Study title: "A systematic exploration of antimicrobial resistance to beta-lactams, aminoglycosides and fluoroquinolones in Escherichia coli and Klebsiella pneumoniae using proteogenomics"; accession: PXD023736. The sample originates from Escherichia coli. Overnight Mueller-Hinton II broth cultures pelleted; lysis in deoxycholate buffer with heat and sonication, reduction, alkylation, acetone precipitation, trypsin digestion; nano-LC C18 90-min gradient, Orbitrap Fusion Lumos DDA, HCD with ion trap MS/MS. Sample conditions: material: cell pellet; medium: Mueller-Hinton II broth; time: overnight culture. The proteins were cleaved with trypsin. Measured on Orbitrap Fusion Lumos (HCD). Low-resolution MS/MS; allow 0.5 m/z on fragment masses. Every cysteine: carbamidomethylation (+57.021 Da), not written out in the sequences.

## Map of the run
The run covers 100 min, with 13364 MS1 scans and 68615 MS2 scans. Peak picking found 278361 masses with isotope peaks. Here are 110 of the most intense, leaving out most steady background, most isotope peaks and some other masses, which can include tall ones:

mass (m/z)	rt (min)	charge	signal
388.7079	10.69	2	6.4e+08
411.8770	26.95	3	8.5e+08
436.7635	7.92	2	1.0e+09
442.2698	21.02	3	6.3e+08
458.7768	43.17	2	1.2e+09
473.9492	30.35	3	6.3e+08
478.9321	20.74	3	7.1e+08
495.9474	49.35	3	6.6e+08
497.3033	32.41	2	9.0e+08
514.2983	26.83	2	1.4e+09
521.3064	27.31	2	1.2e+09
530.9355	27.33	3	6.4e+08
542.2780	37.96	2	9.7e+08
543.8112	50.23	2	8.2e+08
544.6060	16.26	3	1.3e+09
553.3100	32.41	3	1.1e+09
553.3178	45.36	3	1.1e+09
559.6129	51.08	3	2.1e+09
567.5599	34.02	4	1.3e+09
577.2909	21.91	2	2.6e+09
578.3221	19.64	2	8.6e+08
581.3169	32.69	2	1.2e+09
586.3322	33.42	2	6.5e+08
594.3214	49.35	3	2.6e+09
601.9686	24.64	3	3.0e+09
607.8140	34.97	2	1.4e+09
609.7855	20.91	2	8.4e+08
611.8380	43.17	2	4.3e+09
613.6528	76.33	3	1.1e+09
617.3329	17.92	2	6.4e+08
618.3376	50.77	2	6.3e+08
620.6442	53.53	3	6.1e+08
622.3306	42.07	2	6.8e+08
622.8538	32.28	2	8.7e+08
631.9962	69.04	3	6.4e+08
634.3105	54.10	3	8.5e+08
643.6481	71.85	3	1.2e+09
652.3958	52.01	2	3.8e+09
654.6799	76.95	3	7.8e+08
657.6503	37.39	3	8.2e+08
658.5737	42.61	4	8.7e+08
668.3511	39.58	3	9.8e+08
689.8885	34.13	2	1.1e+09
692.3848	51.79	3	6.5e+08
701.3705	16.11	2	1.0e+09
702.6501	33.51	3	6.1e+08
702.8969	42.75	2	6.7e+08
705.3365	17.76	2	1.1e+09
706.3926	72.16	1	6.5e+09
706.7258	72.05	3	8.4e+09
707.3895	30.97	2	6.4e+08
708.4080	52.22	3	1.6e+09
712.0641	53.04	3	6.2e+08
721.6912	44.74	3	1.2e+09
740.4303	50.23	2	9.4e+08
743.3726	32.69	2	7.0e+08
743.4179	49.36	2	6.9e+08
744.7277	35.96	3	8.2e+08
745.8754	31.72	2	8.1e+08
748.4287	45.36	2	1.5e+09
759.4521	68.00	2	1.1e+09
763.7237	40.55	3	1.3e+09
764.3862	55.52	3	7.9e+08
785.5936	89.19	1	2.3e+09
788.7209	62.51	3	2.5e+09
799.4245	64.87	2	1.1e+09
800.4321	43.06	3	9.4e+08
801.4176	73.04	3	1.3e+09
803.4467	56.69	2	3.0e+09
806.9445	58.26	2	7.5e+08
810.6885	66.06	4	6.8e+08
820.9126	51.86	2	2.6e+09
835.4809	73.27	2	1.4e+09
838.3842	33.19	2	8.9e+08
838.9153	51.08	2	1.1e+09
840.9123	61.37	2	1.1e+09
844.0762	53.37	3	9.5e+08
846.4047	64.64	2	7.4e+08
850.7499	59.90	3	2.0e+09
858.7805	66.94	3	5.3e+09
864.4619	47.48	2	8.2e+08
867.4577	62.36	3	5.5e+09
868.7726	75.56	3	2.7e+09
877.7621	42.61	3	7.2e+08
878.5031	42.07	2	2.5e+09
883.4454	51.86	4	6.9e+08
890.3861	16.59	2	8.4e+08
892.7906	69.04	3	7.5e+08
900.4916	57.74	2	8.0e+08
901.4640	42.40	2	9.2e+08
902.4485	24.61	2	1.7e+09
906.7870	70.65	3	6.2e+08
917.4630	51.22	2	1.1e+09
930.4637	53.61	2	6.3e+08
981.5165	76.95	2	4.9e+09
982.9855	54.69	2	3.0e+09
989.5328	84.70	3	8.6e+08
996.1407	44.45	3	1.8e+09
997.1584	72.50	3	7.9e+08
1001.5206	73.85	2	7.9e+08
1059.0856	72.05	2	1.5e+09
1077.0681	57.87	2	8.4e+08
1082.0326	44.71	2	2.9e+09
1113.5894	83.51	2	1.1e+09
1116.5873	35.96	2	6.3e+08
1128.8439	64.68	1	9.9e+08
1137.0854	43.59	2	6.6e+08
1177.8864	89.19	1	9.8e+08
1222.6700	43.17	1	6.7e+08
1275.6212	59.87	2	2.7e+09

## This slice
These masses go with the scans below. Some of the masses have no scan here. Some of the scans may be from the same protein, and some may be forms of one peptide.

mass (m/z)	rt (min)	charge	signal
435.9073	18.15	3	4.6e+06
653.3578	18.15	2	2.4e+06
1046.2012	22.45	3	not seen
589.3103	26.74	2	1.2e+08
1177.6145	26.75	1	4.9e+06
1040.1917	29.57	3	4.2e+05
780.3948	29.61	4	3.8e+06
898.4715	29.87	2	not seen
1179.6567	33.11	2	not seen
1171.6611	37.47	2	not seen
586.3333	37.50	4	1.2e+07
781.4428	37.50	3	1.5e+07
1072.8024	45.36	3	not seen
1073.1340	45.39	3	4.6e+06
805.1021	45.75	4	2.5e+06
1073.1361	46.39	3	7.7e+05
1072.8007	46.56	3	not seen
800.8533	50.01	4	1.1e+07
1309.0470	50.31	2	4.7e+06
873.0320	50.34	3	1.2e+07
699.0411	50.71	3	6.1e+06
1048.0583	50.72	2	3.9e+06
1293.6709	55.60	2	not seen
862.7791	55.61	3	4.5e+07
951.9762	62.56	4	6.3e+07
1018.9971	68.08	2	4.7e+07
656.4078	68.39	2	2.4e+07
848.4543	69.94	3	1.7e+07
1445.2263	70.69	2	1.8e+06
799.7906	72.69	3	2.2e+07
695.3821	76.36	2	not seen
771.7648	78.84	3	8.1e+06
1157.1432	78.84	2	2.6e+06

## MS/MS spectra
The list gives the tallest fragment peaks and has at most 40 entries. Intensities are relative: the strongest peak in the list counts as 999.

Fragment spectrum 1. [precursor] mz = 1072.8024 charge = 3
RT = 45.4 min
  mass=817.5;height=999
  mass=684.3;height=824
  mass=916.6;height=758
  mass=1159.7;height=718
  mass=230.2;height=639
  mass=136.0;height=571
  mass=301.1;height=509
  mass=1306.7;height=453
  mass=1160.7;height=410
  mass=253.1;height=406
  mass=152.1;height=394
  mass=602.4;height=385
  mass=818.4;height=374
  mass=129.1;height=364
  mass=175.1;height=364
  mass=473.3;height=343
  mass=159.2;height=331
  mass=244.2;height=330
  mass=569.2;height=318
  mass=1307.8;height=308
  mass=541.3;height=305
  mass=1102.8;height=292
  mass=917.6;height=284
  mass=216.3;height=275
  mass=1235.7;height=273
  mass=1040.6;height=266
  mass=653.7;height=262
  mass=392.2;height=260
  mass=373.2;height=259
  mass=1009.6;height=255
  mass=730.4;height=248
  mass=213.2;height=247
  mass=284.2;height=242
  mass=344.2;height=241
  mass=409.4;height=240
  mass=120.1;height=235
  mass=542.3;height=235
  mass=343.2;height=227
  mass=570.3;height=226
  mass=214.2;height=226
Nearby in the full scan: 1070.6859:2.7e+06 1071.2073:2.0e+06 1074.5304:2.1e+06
Call: NDAMHDPM(ox)VNESYCETFGWVSKENLAR (99%)
Peak labels:
120.1	Imm-F
136.0	Imm-Y
159.2	Imm-W
175.1	y1
213.2	b2-NH3
230.2	b2
301.1	b3
409.4	y7^2+
473.3	y4
569.2	b5
602.4	y5
684.3	b6
730.4	y6
817.5	y7
818.4	y7 isotope
916.6	y8
917.6	y8 isotope
1102.8	y9
1159.7	y10
1160.7	y10 isotope
1306.7	y11
1307.8	y11 isotope

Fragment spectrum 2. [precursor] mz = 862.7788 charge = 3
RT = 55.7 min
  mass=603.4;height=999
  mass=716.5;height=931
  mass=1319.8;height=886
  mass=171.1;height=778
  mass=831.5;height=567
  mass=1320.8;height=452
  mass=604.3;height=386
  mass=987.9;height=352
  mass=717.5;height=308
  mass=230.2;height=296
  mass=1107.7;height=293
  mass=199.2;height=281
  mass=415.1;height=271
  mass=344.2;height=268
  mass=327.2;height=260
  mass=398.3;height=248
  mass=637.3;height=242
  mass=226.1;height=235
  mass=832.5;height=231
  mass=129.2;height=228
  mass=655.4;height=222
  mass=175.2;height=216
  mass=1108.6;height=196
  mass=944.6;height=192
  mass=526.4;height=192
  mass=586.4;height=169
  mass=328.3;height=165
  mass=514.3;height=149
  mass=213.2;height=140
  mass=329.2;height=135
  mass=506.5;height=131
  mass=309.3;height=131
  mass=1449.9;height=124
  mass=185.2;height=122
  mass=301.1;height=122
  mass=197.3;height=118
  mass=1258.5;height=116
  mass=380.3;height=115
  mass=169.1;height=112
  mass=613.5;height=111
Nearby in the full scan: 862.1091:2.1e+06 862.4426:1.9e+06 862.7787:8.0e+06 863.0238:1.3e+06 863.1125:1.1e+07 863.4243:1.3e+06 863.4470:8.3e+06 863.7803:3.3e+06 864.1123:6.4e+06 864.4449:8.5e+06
Call: VVNDNAPQTAKEPDYLDIPAFLR (90%)
Peak labels:
171.1	a2
175.2	y1
199.2	b2
506.5	y4
514.3	a5
526.4	y13^3+
586.4	y5-NH3
603.4	y5
604.3	y5 isotope
613.5	b6
716.5	y6
717.5	y6 isotope
831.5	y7
832.5	y7 isotope
944.6	y8
987.9	y17^2+
1107.7	y9
1108.6	y9 isotope
1319.8	y11
1320.8	y11 isotope

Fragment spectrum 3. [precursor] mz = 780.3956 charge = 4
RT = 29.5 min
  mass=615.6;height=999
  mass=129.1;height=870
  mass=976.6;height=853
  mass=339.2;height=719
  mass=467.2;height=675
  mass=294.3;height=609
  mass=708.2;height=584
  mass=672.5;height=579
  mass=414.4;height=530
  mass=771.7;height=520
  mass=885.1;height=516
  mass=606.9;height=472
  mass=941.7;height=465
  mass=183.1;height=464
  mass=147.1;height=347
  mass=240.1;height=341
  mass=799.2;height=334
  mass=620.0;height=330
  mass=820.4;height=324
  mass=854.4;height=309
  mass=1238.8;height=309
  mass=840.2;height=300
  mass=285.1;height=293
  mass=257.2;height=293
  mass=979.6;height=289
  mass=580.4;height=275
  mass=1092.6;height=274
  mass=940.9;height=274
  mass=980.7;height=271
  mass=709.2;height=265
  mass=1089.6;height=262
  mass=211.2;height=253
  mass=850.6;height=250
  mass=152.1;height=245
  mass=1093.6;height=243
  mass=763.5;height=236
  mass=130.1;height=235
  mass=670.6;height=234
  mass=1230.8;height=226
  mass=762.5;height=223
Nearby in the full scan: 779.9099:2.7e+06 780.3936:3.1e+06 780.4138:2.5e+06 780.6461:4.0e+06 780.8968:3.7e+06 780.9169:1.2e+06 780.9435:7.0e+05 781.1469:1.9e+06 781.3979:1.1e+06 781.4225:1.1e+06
Call: (pyro)-QVQQPVMDRYQQHGMAPLTQEQKPVAK (90%)
Peak labels:
129.1	y1-H2O
147.1	y1
183.1	a2
211.2	b2
339.2	b3
414.4	y4
467.2	b4
620.0	y11^2+
670.6	y6
840.2	b14^2+
885.1	y23^3+
940.9	b16^2+
1238.8	y11

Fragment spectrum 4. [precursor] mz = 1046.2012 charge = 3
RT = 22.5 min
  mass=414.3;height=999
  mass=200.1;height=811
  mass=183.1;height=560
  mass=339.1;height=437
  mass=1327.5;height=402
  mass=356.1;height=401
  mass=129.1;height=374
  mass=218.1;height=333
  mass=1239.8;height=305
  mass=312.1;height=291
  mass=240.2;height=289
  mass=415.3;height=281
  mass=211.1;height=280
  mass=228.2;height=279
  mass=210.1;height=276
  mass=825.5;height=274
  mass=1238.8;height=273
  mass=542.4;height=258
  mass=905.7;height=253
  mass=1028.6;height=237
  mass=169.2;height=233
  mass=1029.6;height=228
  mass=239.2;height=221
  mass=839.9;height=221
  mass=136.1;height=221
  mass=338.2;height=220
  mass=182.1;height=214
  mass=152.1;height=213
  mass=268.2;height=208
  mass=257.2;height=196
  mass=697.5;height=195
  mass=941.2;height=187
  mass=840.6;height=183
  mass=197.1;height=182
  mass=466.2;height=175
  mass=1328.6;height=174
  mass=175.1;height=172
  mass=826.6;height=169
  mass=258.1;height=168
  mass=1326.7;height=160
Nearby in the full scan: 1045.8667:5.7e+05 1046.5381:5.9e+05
Call: QVQQPVMDRYQQHGMAPLTQEQKPVAK picked at isotope +1 (90%)
Peak labels:
129.1	y1-H2O
136.1	Imm-Y
200.1	a2 or y2-H2O
210.1	b2-H2O
211.1	b2-NH3
218.1	y2
228.2	b2
338.2	b3-H2O
339.1	b3-NH3
356.1	b3
414.3	y4
415.3	y4 isotope
466.2	b4-H2O
542.4	y5
839.9	b14-NH3^2+ or b14-H2O^2+
1028.6	y9
1238.8	y11
1326.7	y23^2+

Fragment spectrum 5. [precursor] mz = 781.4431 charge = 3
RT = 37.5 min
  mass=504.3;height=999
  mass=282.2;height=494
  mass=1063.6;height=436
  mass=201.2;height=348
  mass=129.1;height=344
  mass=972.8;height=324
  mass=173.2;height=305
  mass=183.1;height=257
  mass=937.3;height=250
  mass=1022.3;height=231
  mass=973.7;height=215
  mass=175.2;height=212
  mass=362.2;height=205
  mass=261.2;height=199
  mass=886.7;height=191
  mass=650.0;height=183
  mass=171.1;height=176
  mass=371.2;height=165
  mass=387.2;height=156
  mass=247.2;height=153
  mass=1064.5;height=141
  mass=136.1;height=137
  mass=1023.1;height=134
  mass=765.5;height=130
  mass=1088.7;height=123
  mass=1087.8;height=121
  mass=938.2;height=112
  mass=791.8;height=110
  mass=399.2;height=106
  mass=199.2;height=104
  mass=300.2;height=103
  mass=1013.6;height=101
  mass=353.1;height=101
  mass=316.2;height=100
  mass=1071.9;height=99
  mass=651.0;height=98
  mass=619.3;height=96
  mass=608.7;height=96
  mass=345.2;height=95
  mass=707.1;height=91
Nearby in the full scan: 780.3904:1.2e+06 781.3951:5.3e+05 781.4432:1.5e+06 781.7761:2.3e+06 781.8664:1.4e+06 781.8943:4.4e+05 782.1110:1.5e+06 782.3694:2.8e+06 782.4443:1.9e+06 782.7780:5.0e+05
Call: VTVVATGIGMDKRPEITLVTNK (90%)
Peak labels:
129.1	y1-H2O
173.2	a2
183.1	b2-H2O
201.2	b2
261.2	y2
282.2	b3-H2O
300.2	b3
345.2	y3-NH3
362.2	y3
371.2	a4 or b8^2+
399.2	b4
650.0	y11^2+
886.7	y16^2+
937.3	y17^2+
972.8	y18^2+
1022.3	y19^2+
1071.9	y20^2+

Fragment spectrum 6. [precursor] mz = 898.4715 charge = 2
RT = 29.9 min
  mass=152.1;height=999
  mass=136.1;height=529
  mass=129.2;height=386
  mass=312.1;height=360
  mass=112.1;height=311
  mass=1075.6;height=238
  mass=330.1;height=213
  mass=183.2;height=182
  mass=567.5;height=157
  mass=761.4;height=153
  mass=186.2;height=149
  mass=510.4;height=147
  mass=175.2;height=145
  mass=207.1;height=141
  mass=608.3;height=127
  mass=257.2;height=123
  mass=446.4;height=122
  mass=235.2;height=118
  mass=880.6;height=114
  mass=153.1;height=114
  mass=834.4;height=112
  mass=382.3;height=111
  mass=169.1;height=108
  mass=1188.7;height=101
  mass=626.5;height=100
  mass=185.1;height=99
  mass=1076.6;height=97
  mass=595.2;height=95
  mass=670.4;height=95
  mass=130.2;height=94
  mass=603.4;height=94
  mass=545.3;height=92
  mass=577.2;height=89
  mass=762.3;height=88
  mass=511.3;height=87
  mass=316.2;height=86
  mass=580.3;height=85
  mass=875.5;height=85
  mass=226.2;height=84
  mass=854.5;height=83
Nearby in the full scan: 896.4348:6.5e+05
Call: VIEEHITVNPSSPAFR (90%)
Peak labels:
175.2	y1
185.1	a2
577.2	y5
580.3	a5
608.3	b5
761.4	y7
762.3	y7 isotope
875.5	y8
1075.6	y10
1076.6	y10 isotope
1188.7	y11

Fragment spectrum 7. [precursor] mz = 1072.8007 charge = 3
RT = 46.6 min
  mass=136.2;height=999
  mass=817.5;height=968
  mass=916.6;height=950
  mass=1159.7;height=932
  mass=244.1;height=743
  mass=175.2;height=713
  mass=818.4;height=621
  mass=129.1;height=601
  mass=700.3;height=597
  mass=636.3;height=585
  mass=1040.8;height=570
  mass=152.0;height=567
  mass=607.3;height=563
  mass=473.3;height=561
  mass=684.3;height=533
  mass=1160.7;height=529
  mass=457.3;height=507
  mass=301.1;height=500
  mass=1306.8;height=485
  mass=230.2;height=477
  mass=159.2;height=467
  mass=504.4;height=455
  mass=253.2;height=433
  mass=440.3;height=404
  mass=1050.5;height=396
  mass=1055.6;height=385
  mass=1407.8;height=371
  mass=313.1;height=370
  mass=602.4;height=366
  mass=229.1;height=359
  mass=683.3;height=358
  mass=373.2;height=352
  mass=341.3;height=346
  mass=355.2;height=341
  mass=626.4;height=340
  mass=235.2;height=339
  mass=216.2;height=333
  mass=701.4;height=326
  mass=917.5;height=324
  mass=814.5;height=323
Same precursor as scan 1. The peaks in common include scan 1's b6, y1, y4, y5, y7, y8, y10 and y11.
Call: NDAMHDPM(ox)VNESYCETFGWVSKENLAR (65%); or NDAM(ox)HDPMVNESYCETFGWVSKENLAR (25%)
The peaks do not settle the modification site.
Peak labels under the best match:
136.2	Imm-Y
159.2	Imm-W
175.2	y1
230.2	b2
301.1	b3
341.3	y3-H2O
473.3	y4
602.4	y5
684.3	b6
817.5	y7
818.4	y7 isotope
916.6	y8
917.5	y8 isotope
1159.7	y10
1160.7	y10 isotope
1306.8	y11
1407.8	y12

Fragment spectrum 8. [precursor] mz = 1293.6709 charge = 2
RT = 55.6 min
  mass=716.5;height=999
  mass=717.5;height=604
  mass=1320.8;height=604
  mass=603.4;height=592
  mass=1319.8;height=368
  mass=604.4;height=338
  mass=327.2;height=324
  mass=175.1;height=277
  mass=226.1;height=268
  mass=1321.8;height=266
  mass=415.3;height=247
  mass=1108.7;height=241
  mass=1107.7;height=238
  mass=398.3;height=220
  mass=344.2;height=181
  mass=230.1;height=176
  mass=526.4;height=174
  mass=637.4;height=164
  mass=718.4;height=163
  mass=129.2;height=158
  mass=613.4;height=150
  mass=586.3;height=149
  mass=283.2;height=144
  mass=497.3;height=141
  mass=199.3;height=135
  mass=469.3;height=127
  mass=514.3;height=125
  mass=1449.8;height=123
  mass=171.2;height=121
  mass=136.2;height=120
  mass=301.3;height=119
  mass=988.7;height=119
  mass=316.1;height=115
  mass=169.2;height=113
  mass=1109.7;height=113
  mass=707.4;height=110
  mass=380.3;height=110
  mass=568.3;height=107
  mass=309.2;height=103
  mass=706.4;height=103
Same neutral mass as scan 2, in a different charge state and at about the same time. The peaks in common include that scan's b2, b6, y1, y5, y6, y9 and y11.
Call: VVNDNAPQTAKEPDYLDIPAFLR (90%)
Peak labels:
136.2	Imm-Y
171.2	a2
175.1	y1
199.3	b2
514.3	a5
586.3	y5-NH3
603.4	y5
613.4	b6
716.5	y6
717.5	y6 isotope
1107.7	y9
1319.8	y11

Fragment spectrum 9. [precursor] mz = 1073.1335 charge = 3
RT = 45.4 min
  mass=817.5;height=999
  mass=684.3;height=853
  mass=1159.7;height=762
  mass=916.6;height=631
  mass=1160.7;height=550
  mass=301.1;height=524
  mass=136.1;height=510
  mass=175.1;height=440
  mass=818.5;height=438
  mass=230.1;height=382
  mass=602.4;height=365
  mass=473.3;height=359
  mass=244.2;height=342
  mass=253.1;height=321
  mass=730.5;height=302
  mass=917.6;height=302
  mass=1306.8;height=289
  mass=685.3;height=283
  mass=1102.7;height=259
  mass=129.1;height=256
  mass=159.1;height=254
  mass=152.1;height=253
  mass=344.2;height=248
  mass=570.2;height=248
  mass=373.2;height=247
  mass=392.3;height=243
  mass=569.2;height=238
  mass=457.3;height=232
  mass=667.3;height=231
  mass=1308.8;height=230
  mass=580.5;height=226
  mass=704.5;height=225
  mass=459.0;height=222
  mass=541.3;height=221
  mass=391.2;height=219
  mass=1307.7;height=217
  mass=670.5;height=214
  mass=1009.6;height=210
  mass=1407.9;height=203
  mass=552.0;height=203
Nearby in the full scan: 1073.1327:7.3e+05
Call: NDAMHDPM(ox)VNESYCETFGWVSKENLAR picked at isotope +1 (95%)
Peak labels:
136.1	Imm-Y
159.1	Imm-W
175.1	y1
230.1	b2
301.1	b3
391.2	b7^2+
459.0	y8^2+
473.3	y4
541.3	a5
552.0	y9^2+
569.2	b5
580.5	y10^2+
602.4	y5
667.3	b6-NH3
684.3	b6
685.3	b6 isotope
704.5	y12^2+
730.5	y6
817.5	y7
818.5	y7 isotope
916.6	y8
917.6	y8 isotope
1102.7	y9
1159.7	y10
1160.7	y10 isotope
1306.8	y11
1307.7	y11 isotope
1407.9	y12

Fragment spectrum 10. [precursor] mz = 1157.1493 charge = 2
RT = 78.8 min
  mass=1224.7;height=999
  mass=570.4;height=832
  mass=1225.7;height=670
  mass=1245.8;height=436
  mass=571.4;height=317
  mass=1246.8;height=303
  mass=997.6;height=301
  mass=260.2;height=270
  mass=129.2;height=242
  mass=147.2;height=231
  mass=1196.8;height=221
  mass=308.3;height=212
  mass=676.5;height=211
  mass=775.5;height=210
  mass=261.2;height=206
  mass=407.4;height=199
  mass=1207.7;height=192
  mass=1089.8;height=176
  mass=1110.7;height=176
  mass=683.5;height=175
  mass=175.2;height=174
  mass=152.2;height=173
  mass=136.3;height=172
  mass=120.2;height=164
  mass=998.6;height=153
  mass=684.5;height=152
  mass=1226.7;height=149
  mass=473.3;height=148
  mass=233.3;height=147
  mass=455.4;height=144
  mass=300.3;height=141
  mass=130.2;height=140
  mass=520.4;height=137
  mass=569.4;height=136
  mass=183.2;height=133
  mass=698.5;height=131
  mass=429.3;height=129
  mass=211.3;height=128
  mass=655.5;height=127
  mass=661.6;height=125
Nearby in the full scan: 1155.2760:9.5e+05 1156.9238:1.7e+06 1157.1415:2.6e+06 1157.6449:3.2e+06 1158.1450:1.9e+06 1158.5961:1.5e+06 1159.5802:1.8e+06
Call: RLGIEEGIELNPPLFDLFLK (99%)
Peak labels:
120.2	Imm-F
129.2	a1 or y1-H2O
147.2	y1
260.2	y2
407.4	y3
520.4	y4
569.4	b5
661.6	b12^2+
698.5	b6
997.6	b9
998.6	b9 isotope
1089.8	y9
1110.7	b10
1196.8	a11
1207.7	b11-NH3
1224.7	b11
1225.7	b11 isotope

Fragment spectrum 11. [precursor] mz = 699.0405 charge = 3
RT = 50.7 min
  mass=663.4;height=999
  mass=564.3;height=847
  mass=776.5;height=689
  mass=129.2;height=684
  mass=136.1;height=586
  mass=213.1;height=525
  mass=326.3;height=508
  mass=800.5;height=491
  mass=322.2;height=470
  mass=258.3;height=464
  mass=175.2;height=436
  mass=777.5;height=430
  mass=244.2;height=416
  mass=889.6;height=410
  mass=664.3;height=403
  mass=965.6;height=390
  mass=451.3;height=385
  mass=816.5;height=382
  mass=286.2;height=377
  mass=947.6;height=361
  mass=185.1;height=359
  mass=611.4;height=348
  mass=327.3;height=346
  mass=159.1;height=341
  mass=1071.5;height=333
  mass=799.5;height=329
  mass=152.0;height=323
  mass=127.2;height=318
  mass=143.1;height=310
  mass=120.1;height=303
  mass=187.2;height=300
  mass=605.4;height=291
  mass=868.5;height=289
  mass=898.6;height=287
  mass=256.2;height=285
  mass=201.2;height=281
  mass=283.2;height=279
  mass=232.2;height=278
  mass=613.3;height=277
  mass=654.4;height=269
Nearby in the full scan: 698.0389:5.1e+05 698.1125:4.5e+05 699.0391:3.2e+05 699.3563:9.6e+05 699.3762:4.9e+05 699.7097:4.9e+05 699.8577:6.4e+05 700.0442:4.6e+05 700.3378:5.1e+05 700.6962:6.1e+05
Call: AKTVYSTENPDLLVLEFR (90%)
Peak labels:
120.1	Imm-F
136.1	Imm-Y
175.2	y1
283.2	b3-H2O
322.2	y2
451.3	y3
564.3	y4
663.4	y5
664.3	y5 isotope
776.5	y6
777.5	y6 isotope
889.6	y7

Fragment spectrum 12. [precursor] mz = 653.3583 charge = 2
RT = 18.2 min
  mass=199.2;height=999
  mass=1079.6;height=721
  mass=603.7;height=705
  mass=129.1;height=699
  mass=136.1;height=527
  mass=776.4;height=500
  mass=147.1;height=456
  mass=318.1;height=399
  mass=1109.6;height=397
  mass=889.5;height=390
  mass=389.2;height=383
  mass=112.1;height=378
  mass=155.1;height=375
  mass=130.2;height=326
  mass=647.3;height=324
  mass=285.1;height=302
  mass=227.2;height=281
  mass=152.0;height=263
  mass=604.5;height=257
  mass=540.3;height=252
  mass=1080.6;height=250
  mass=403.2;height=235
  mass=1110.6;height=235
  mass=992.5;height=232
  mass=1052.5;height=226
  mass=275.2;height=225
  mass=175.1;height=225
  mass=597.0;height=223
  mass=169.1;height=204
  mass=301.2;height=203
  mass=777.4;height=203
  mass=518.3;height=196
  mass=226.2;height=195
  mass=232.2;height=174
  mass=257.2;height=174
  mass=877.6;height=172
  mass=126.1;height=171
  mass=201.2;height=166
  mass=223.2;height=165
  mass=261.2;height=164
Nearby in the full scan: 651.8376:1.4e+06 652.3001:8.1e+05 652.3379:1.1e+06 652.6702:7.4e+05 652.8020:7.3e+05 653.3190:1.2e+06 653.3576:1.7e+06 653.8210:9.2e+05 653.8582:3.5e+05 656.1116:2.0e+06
Call: LLSDTECLVKK (99%)
Peak labels:
129.1	y1-H2O
147.1	y1
199.2	a2
227.2	b2
257.2	y2-H2O
275.2	y2
540.3	y9^2+
597.0	y10^2+
647.3	y5
776.4	y6
777.4	y6 isotope
877.6	y7
992.5	y8
1079.6	y9
1080.6	y9 isotope

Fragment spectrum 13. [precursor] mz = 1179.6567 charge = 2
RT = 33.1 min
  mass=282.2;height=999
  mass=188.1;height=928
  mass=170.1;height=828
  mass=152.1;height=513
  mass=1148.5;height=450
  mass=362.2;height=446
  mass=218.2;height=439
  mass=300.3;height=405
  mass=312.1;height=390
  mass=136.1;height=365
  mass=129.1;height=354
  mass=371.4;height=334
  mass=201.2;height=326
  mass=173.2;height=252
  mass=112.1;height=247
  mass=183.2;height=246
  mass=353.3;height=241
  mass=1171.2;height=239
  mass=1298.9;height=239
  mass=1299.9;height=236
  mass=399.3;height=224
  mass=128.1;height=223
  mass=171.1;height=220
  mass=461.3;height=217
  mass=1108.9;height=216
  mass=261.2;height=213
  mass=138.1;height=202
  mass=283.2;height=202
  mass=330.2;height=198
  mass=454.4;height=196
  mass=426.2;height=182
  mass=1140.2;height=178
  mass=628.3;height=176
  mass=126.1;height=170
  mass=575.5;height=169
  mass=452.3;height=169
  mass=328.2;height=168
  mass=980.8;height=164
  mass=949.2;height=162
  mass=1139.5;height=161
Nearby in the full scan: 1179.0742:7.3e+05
Compared with scan 5, the neutral mass is about 15.99 Da heavier. The peaks in common include scan 5's b2, b3, b4, y2 and y3. Shifted by that mass, divided by the ion's charge: scan 5's y18^2+ to 980.8.
Call: VTVVATGIGM(ox)DKRPEITLVTNK (90%)
Peak labels:
129.1	y1-H2O
173.2	a2
183.2	b2-H2O
201.2	b2
261.2	y2
282.2	b3-H2O
300.3	b3
362.2	y3
371.4	a4
399.3	b4
452.3	b5-H2O
461.3	y4
628.3	b7
980.8	y18^2+
1298.9	y11
1299.9	y11 isotope

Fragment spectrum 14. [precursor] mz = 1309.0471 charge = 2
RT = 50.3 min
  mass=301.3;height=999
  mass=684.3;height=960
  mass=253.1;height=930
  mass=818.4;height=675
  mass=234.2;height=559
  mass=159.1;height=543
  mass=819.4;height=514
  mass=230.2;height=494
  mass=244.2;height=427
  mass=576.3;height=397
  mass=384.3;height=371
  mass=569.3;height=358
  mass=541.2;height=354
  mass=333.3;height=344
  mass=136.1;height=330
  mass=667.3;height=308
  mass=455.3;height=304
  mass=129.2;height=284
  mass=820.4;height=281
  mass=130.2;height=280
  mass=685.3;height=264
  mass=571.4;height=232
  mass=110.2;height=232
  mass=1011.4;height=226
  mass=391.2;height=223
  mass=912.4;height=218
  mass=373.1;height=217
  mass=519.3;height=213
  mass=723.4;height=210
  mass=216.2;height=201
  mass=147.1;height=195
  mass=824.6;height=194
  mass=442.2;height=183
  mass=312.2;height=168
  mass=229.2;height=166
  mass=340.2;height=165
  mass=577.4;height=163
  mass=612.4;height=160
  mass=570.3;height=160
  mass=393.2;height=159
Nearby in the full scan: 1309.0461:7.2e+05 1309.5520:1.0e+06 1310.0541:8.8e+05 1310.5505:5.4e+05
Relative to scan 1, this peptide measures about 599.31 Da lighter. The peaks in common include that scan's b2, b3, b5 and b6.
Call: NDAMHDPMVNESYCETFGWVSK (99%)
Peak labels:
110.2	Imm-H
129.2	y1-H2O
136.1	Imm-Y
147.1	y1
159.1	Imm-W
216.2	y2-H2O
230.2	b2
234.2	y2
301.3	b3
333.3	y3
519.3	y4
541.2	a5
569.3	b5
570.3	b5 isotope
576.3	y5
577.4	y5 isotope
667.3	b6-NH3
684.3	b6
685.3	b6 isotope
723.4	y6
824.6	y7
912.4	b8
1011.4	b9

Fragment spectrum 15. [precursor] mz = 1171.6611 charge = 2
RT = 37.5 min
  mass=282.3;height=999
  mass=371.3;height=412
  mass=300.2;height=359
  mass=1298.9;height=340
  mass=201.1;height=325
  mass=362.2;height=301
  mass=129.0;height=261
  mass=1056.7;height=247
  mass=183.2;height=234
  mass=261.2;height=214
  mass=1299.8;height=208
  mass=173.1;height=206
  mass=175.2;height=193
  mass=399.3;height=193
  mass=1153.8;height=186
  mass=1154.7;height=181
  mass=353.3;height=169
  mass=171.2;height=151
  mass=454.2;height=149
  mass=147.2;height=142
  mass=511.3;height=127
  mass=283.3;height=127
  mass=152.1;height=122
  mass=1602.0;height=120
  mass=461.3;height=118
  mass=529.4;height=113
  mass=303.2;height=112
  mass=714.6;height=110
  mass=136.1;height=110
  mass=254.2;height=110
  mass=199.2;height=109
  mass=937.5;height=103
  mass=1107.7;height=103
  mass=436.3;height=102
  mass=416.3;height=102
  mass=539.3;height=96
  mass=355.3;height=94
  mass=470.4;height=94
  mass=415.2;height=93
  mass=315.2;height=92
The same neutral mass as scan 5, in a different charge state and at about the same time. Recurring here: scan 5's b2, b3, b4, y2, y3 and y17^2+.
Call: VTVVATGIGMDKRPEITLVTNK (90%)
Peak labels:
129.0	y1-H2O
147.2	y1
173.1	a2
183.2	b2-H2O
201.1	b2
261.2	y2
282.3	b3-H2O
300.2	b3
362.2	y3
371.3	a4
399.3	b4
461.3	y4
470.4	b5
937.5	y17^2+
1153.8	y10-NH3
1298.9	y11
1299.8	y11 isotope
1602.0	y14

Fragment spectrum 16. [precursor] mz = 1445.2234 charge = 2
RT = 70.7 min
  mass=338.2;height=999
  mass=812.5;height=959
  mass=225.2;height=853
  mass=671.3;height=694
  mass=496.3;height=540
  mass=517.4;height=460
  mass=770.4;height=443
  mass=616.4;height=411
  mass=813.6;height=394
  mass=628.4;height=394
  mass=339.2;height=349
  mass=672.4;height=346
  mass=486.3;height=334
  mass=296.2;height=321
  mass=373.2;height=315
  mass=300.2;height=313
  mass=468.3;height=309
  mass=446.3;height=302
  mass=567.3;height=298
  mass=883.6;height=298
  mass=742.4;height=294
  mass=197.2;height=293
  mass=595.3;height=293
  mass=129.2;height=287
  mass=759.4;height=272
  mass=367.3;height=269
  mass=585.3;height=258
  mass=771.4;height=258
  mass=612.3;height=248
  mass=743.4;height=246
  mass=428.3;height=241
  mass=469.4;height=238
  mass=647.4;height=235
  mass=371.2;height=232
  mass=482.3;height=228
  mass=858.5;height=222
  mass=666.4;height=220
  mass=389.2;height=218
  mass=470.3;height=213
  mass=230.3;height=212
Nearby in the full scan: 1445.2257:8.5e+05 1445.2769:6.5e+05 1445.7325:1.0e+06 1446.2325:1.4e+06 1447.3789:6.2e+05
Call: AALEGADMVFIAAGMGGGTGTGAAPVVAEVAK (90%)
Peak labels:
129.2	y1-H2O
367.3	b4-H2O
428.3	y4-H2O
446.3	y4
517.4	y5
616.4	y6
628.4	b7
759.4	b8
812.5	y8
813.6	y8 isotope
858.5	b9
883.6	y9

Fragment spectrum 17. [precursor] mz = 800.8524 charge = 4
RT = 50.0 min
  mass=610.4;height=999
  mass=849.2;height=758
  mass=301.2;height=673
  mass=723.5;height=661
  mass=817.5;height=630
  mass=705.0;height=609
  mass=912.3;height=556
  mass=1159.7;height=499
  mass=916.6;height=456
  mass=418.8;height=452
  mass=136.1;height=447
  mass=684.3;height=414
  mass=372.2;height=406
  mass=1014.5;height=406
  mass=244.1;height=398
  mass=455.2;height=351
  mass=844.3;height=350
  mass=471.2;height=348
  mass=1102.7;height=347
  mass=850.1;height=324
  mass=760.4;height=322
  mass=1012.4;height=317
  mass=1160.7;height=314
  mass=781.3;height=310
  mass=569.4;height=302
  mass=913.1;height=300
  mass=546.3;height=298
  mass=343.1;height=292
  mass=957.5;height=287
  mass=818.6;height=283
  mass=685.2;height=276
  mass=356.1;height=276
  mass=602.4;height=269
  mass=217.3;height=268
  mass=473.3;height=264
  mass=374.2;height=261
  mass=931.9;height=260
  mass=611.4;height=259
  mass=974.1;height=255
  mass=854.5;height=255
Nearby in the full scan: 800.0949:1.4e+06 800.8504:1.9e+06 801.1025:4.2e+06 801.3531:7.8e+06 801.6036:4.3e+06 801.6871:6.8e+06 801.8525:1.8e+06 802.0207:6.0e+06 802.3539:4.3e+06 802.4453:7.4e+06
Compared with scan 1, this peptide measures about 16.00 Da lighter. The peaks in common include that scan's b5, b6, y4, y5, y7, y8, y9 and y10.
Call: NDAMHDPMVNESYCETFGWVSKENLAR (99%)
Peak labels:
136.1	Imm-Y
301.2	b3
343.1	b6^2+
473.3	y4
569.4	b5
602.4	y5
684.3	b6
781.3	b7
817.5	y7
818.6	y7 isotope
849.2	y14^2+
912.3	b8
913.1	b8 isotope
916.6	y8
974.1	y16^2+
1012.4	b17-H2O^2+
1102.7	y9
1159.7	y10
1160.7	y10 isotope

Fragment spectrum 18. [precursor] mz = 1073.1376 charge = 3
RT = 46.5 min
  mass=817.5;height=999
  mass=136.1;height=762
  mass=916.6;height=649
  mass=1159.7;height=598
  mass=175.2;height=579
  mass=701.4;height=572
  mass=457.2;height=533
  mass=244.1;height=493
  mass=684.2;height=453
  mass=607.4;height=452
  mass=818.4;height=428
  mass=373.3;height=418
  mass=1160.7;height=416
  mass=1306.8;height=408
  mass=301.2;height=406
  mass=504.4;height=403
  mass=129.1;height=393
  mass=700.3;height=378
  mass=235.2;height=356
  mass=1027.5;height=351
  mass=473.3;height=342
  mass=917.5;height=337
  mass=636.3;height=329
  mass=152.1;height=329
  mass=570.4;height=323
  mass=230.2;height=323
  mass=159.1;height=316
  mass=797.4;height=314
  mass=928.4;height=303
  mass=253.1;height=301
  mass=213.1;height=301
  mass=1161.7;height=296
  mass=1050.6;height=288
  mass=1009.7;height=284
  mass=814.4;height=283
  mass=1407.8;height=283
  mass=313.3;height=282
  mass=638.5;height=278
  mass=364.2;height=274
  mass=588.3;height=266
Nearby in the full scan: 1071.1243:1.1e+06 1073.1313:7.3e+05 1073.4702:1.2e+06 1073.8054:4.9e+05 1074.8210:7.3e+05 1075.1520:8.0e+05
Call: NDAM(ox)HDPMVNESYCETFGWVSKENLAR picked at isotope +1 (50%); or NDAMHDPM(ox)VNESYCETFGWVSKENLAR picked at isotope +1 (45%)
The peaks do not settle the modification site.
Peak labels under the best match:
136.1	Imm-Y
159.1	Imm-W
175.2	y1
213.1	b2-NH3
230.2	b2
301.2	b3
473.3	y4
700.3	b6
797.4	b7
817.5	y7
818.4	y7 isotope
916.6	y8
917.5	y8 isotope
928.4	b8
1027.5	b9
1159.7	y10
1160.7	y10 isotope
1306.8	y11
1407.8	y12

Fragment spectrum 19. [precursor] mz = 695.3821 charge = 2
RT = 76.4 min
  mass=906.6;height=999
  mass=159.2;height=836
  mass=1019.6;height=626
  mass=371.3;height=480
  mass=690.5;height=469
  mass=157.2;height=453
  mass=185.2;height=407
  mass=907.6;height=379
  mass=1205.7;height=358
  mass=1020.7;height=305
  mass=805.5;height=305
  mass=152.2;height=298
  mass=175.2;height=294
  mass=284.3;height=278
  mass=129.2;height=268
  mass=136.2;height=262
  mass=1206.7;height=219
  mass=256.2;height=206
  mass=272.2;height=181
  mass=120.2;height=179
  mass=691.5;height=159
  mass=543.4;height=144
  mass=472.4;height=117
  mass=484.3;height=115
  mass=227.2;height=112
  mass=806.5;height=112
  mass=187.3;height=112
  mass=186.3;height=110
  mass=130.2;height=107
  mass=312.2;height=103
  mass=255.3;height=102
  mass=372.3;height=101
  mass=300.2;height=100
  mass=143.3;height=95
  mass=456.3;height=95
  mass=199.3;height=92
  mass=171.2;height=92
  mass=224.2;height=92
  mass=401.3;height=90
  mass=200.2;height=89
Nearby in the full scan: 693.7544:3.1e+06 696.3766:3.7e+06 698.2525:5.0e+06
Call: SPWLTDFAALLR (99%)
Peak labels:
120.2	Imm-F
157.2	a2 or y1-H2O
159.2	Imm-W
175.2	y1
185.2	b2
371.3	b3
372.3	b3 isotope
401.3	y3
456.3	a4
472.4	y4
484.3	b4
543.4	y5
690.5	y6
691.5	y6 isotope
805.5	y7
806.5	y7 isotope
906.6	y8
907.6	y8 isotope
1019.6	y9
1020.7	y9 isotope
1205.7	y10
1206.7	y10 isotope

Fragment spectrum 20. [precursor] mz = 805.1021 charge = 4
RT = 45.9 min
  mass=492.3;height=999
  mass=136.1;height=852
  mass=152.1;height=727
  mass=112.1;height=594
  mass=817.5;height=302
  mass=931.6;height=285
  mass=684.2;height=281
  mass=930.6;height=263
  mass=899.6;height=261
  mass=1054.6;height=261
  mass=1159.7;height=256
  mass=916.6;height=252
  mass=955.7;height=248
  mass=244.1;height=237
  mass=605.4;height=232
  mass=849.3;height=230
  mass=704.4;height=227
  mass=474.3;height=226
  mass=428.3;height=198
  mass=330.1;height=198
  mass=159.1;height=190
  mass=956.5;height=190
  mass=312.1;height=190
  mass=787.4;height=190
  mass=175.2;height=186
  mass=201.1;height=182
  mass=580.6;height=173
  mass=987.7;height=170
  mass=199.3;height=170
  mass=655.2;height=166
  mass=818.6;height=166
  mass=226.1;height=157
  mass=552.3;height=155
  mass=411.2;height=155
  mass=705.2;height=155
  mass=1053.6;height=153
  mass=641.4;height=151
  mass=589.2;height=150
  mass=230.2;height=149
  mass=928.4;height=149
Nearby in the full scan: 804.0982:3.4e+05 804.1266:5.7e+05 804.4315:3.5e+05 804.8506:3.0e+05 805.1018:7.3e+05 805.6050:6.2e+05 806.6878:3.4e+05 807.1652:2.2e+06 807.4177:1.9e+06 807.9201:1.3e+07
Call: NDAMHDPM(ox)VNESYCETFGWVSKENLAR picked at isotope +1 (80%); or NDAM(ox)HDPMVNESYCETFGWVSKENLAR picked at isotope +1 (10%)
The peaks do not settle the modification site.
Peak labels under the best match:
136.1	Imm-Y
159.1	Imm-W
175.2	y1
230.2	b2
552.3	b5-NH3 or y9^2+
580.6	y10^2+
684.2	b6
704.4	y12^2+
817.5	y7
818.6	y7 isotope
849.3	y14^2+
899.6	y8-NH3
916.6	y8
928.4	b8
930.6	y15^2+
955.7	b16^2+
1159.7	y10

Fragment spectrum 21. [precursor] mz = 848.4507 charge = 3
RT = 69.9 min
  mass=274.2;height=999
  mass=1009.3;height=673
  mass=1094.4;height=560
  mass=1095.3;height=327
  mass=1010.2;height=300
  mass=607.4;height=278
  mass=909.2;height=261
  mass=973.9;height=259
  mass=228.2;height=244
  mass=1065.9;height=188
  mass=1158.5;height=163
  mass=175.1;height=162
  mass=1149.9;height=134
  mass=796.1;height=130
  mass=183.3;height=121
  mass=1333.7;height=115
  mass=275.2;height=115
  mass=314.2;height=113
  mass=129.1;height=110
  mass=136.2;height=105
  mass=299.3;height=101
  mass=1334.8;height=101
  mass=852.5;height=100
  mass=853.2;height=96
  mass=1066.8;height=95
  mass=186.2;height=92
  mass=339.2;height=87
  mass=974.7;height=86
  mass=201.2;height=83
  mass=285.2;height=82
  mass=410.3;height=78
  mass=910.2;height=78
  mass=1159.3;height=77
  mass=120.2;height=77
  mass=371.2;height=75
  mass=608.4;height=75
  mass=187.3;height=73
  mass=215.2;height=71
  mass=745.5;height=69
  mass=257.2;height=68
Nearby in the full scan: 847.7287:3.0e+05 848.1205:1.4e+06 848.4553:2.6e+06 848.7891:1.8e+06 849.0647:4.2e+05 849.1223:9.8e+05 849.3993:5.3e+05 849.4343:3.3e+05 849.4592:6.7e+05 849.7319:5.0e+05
Call: GAVQGIAELITRPGLMNVDFADVR picked at isotope +1 (40%); or GAVQ(deam)GIAELITRPGLMNVDFADVR (20%); or GAVQGIAELITRPGLMN(deam)VDFADVR (20%); or other (20%)
Peak labels under the best match:
120.2	Imm-F
129.1	b2
175.1	y1
228.2	b3
257.2	y2-NH3
274.2	y2
299.3	b7^2+
339.2	b4-NH3
371.2	y3-H2O
607.4	y5
608.4	y5 isotope
745.5	y13^2+
796.1	y14^2+
852.5	y15^2+ or b17-H2O^2+
909.2	y16^2+
973.9	y17^2+
1009.3	y18^2+
1065.9	y19^2+
1094.4	y20^2+
1158.5	y21^2+
1333.7	y12
1334.8	y12 isotope

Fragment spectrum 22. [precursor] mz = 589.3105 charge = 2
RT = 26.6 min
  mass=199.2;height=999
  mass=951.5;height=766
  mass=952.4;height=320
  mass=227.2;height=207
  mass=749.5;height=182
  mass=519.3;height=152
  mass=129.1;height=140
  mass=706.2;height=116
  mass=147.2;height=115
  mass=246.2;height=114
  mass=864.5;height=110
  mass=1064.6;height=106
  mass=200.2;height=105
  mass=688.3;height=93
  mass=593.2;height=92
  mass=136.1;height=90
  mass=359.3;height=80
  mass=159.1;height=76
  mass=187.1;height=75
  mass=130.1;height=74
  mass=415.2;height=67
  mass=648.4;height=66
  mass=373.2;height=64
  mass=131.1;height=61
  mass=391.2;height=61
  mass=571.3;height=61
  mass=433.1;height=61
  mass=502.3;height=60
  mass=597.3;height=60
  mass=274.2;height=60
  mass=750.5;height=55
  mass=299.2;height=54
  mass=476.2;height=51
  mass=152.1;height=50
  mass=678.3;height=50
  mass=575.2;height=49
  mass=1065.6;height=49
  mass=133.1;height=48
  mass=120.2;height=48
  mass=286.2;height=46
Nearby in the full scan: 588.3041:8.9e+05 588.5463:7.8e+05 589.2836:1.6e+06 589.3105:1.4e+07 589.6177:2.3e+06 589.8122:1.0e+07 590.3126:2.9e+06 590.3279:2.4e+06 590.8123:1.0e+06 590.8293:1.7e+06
Relative to scan 12, this peptide measures about 128.10 Da lighter. Recurring here: that scan's b2 and y1. Moved by the same mass: scan 12's y5 to 519.3 (y4 here), y6 to 648.4 (y5 here), y7 to 749.5 (y6 here), y8 to 864.5 (y7 here), y9 to 951.5 (y8 here).
Call: LLSDTECLVK (99%)
Peak labels:
129.1	y1-H2O
147.2	y1
199.2	a2
227.2	b2
246.2	y2
286.2	a3
359.3	y3
476.2	y8^2+
519.3	y4
648.4	y5
749.5	y6
750.5	y6 isotope
864.5	y7
951.5	y8
952.4	y8 isotope
1064.6	y9
1065.6	y9 isotope

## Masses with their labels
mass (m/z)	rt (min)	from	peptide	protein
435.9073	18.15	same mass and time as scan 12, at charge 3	LLSDTECLVKK	purC
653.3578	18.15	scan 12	LLSDTECLVKK	purC
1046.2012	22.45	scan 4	QVQQPVMDRYQQHGMAPLTQEQKPVAK picked at isotope +1	ftsZ
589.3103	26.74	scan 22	LLSDTECLVK	purC
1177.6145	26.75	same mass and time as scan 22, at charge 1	LLSDTECLVK	purC
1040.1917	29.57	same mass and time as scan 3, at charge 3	(pyro)-QVQQPVMDRYQQHGMAPLTQEQKPVAK	ftsZ
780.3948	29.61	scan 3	(pyro)-QVQQPVMDRYQQHGMAPLTQEQKPVAK	ftsZ
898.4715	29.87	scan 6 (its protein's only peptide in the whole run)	VIEEHITVNPSSPAFR	yhaV (rests on one peptide)
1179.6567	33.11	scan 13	VTVVATGIGM(ox)DKRPEITLVTNK	ftsZ
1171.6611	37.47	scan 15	VTVVATGIGMDKRPEITLVTNK	ftsZ
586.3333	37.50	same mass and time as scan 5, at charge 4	VTVVATGIGMDKRPEITLVTNK	ftsZ
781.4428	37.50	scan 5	VTVVATGIGMDKRPEITLVTNK	ftsZ
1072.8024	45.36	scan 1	NDAMHDPM(ox)VNESYCETFGWVSKENLAR	purC
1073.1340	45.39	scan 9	NDAMHDPM(ox)VNESYCETFGWVSKENLAR picked at isotope +1	purC
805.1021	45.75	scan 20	NDAMHDPM(ox)VNESYCETFGWVSKENLAR picked at isotope +1 (site uncertain)	purC
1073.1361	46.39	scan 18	NDAM(ox)HDPMVNESYCETFGWVSKENLAR picked at isotope +1 (site uncertain)	purC
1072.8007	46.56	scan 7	NDAMHDPM(ox)VNESYCETFGWVSKENLAR (site uncertain)	purC
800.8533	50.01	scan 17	NDAMHDPMVNESYCETFGWVSKENLAR	purC
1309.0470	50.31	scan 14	NDAMHDPMVNESYCETFGWVSK	purC
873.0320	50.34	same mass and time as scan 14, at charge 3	NDAMHDPMVNESYCETFGWVSK	purC
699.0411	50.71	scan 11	AKTVYSTENPDLLVLEFR	purC
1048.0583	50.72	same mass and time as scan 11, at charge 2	AKTVYSTENPDLLVLEFR	purC
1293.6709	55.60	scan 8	VVNDNAPQTAKEPDYLDIPAFLR	ftsZ
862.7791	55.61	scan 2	VVNDNAPQTAKEPDYLDIPAFLR	ftsZ
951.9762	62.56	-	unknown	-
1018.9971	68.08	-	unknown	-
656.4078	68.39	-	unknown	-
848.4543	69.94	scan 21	GAVQGIAELITRPGLMNVDFADVR picked at isotope +1 (only a guess)	ftsZ, if the peptide is right
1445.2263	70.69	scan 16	AALEGADMVFIAAGMGGGTGTGAAPVVAEVAK	ftsZ
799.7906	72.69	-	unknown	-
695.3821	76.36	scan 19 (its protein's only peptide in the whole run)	SPWLTDFAALLR	tusB (rests on one peptide)
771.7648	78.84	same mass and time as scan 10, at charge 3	RLGIEEGIELNPPLFDLFLK	purC
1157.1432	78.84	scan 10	RLGIEEGIELNPPLFDLFLK	purC

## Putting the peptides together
- Scans 1, 7, 9, 10, 11, 12, 14, 17, 18, 20 and 22: 6 peptides of Phosphoribosylaminoimidazole-succinocarboxamide synthase (purC, P0A7D9). These scans cover residues 12-29, 73-83 and 104-150 of its 237 residues.
- Scans 2, 3, 4, 5, 8, 13, 15 and 16: 4 peptides of Cell division protein FtsZ (ftsZ, P0A9A8). These scans cover residues 90-121 and 308-379 of its 383 residues. Scan 21 may belong here too.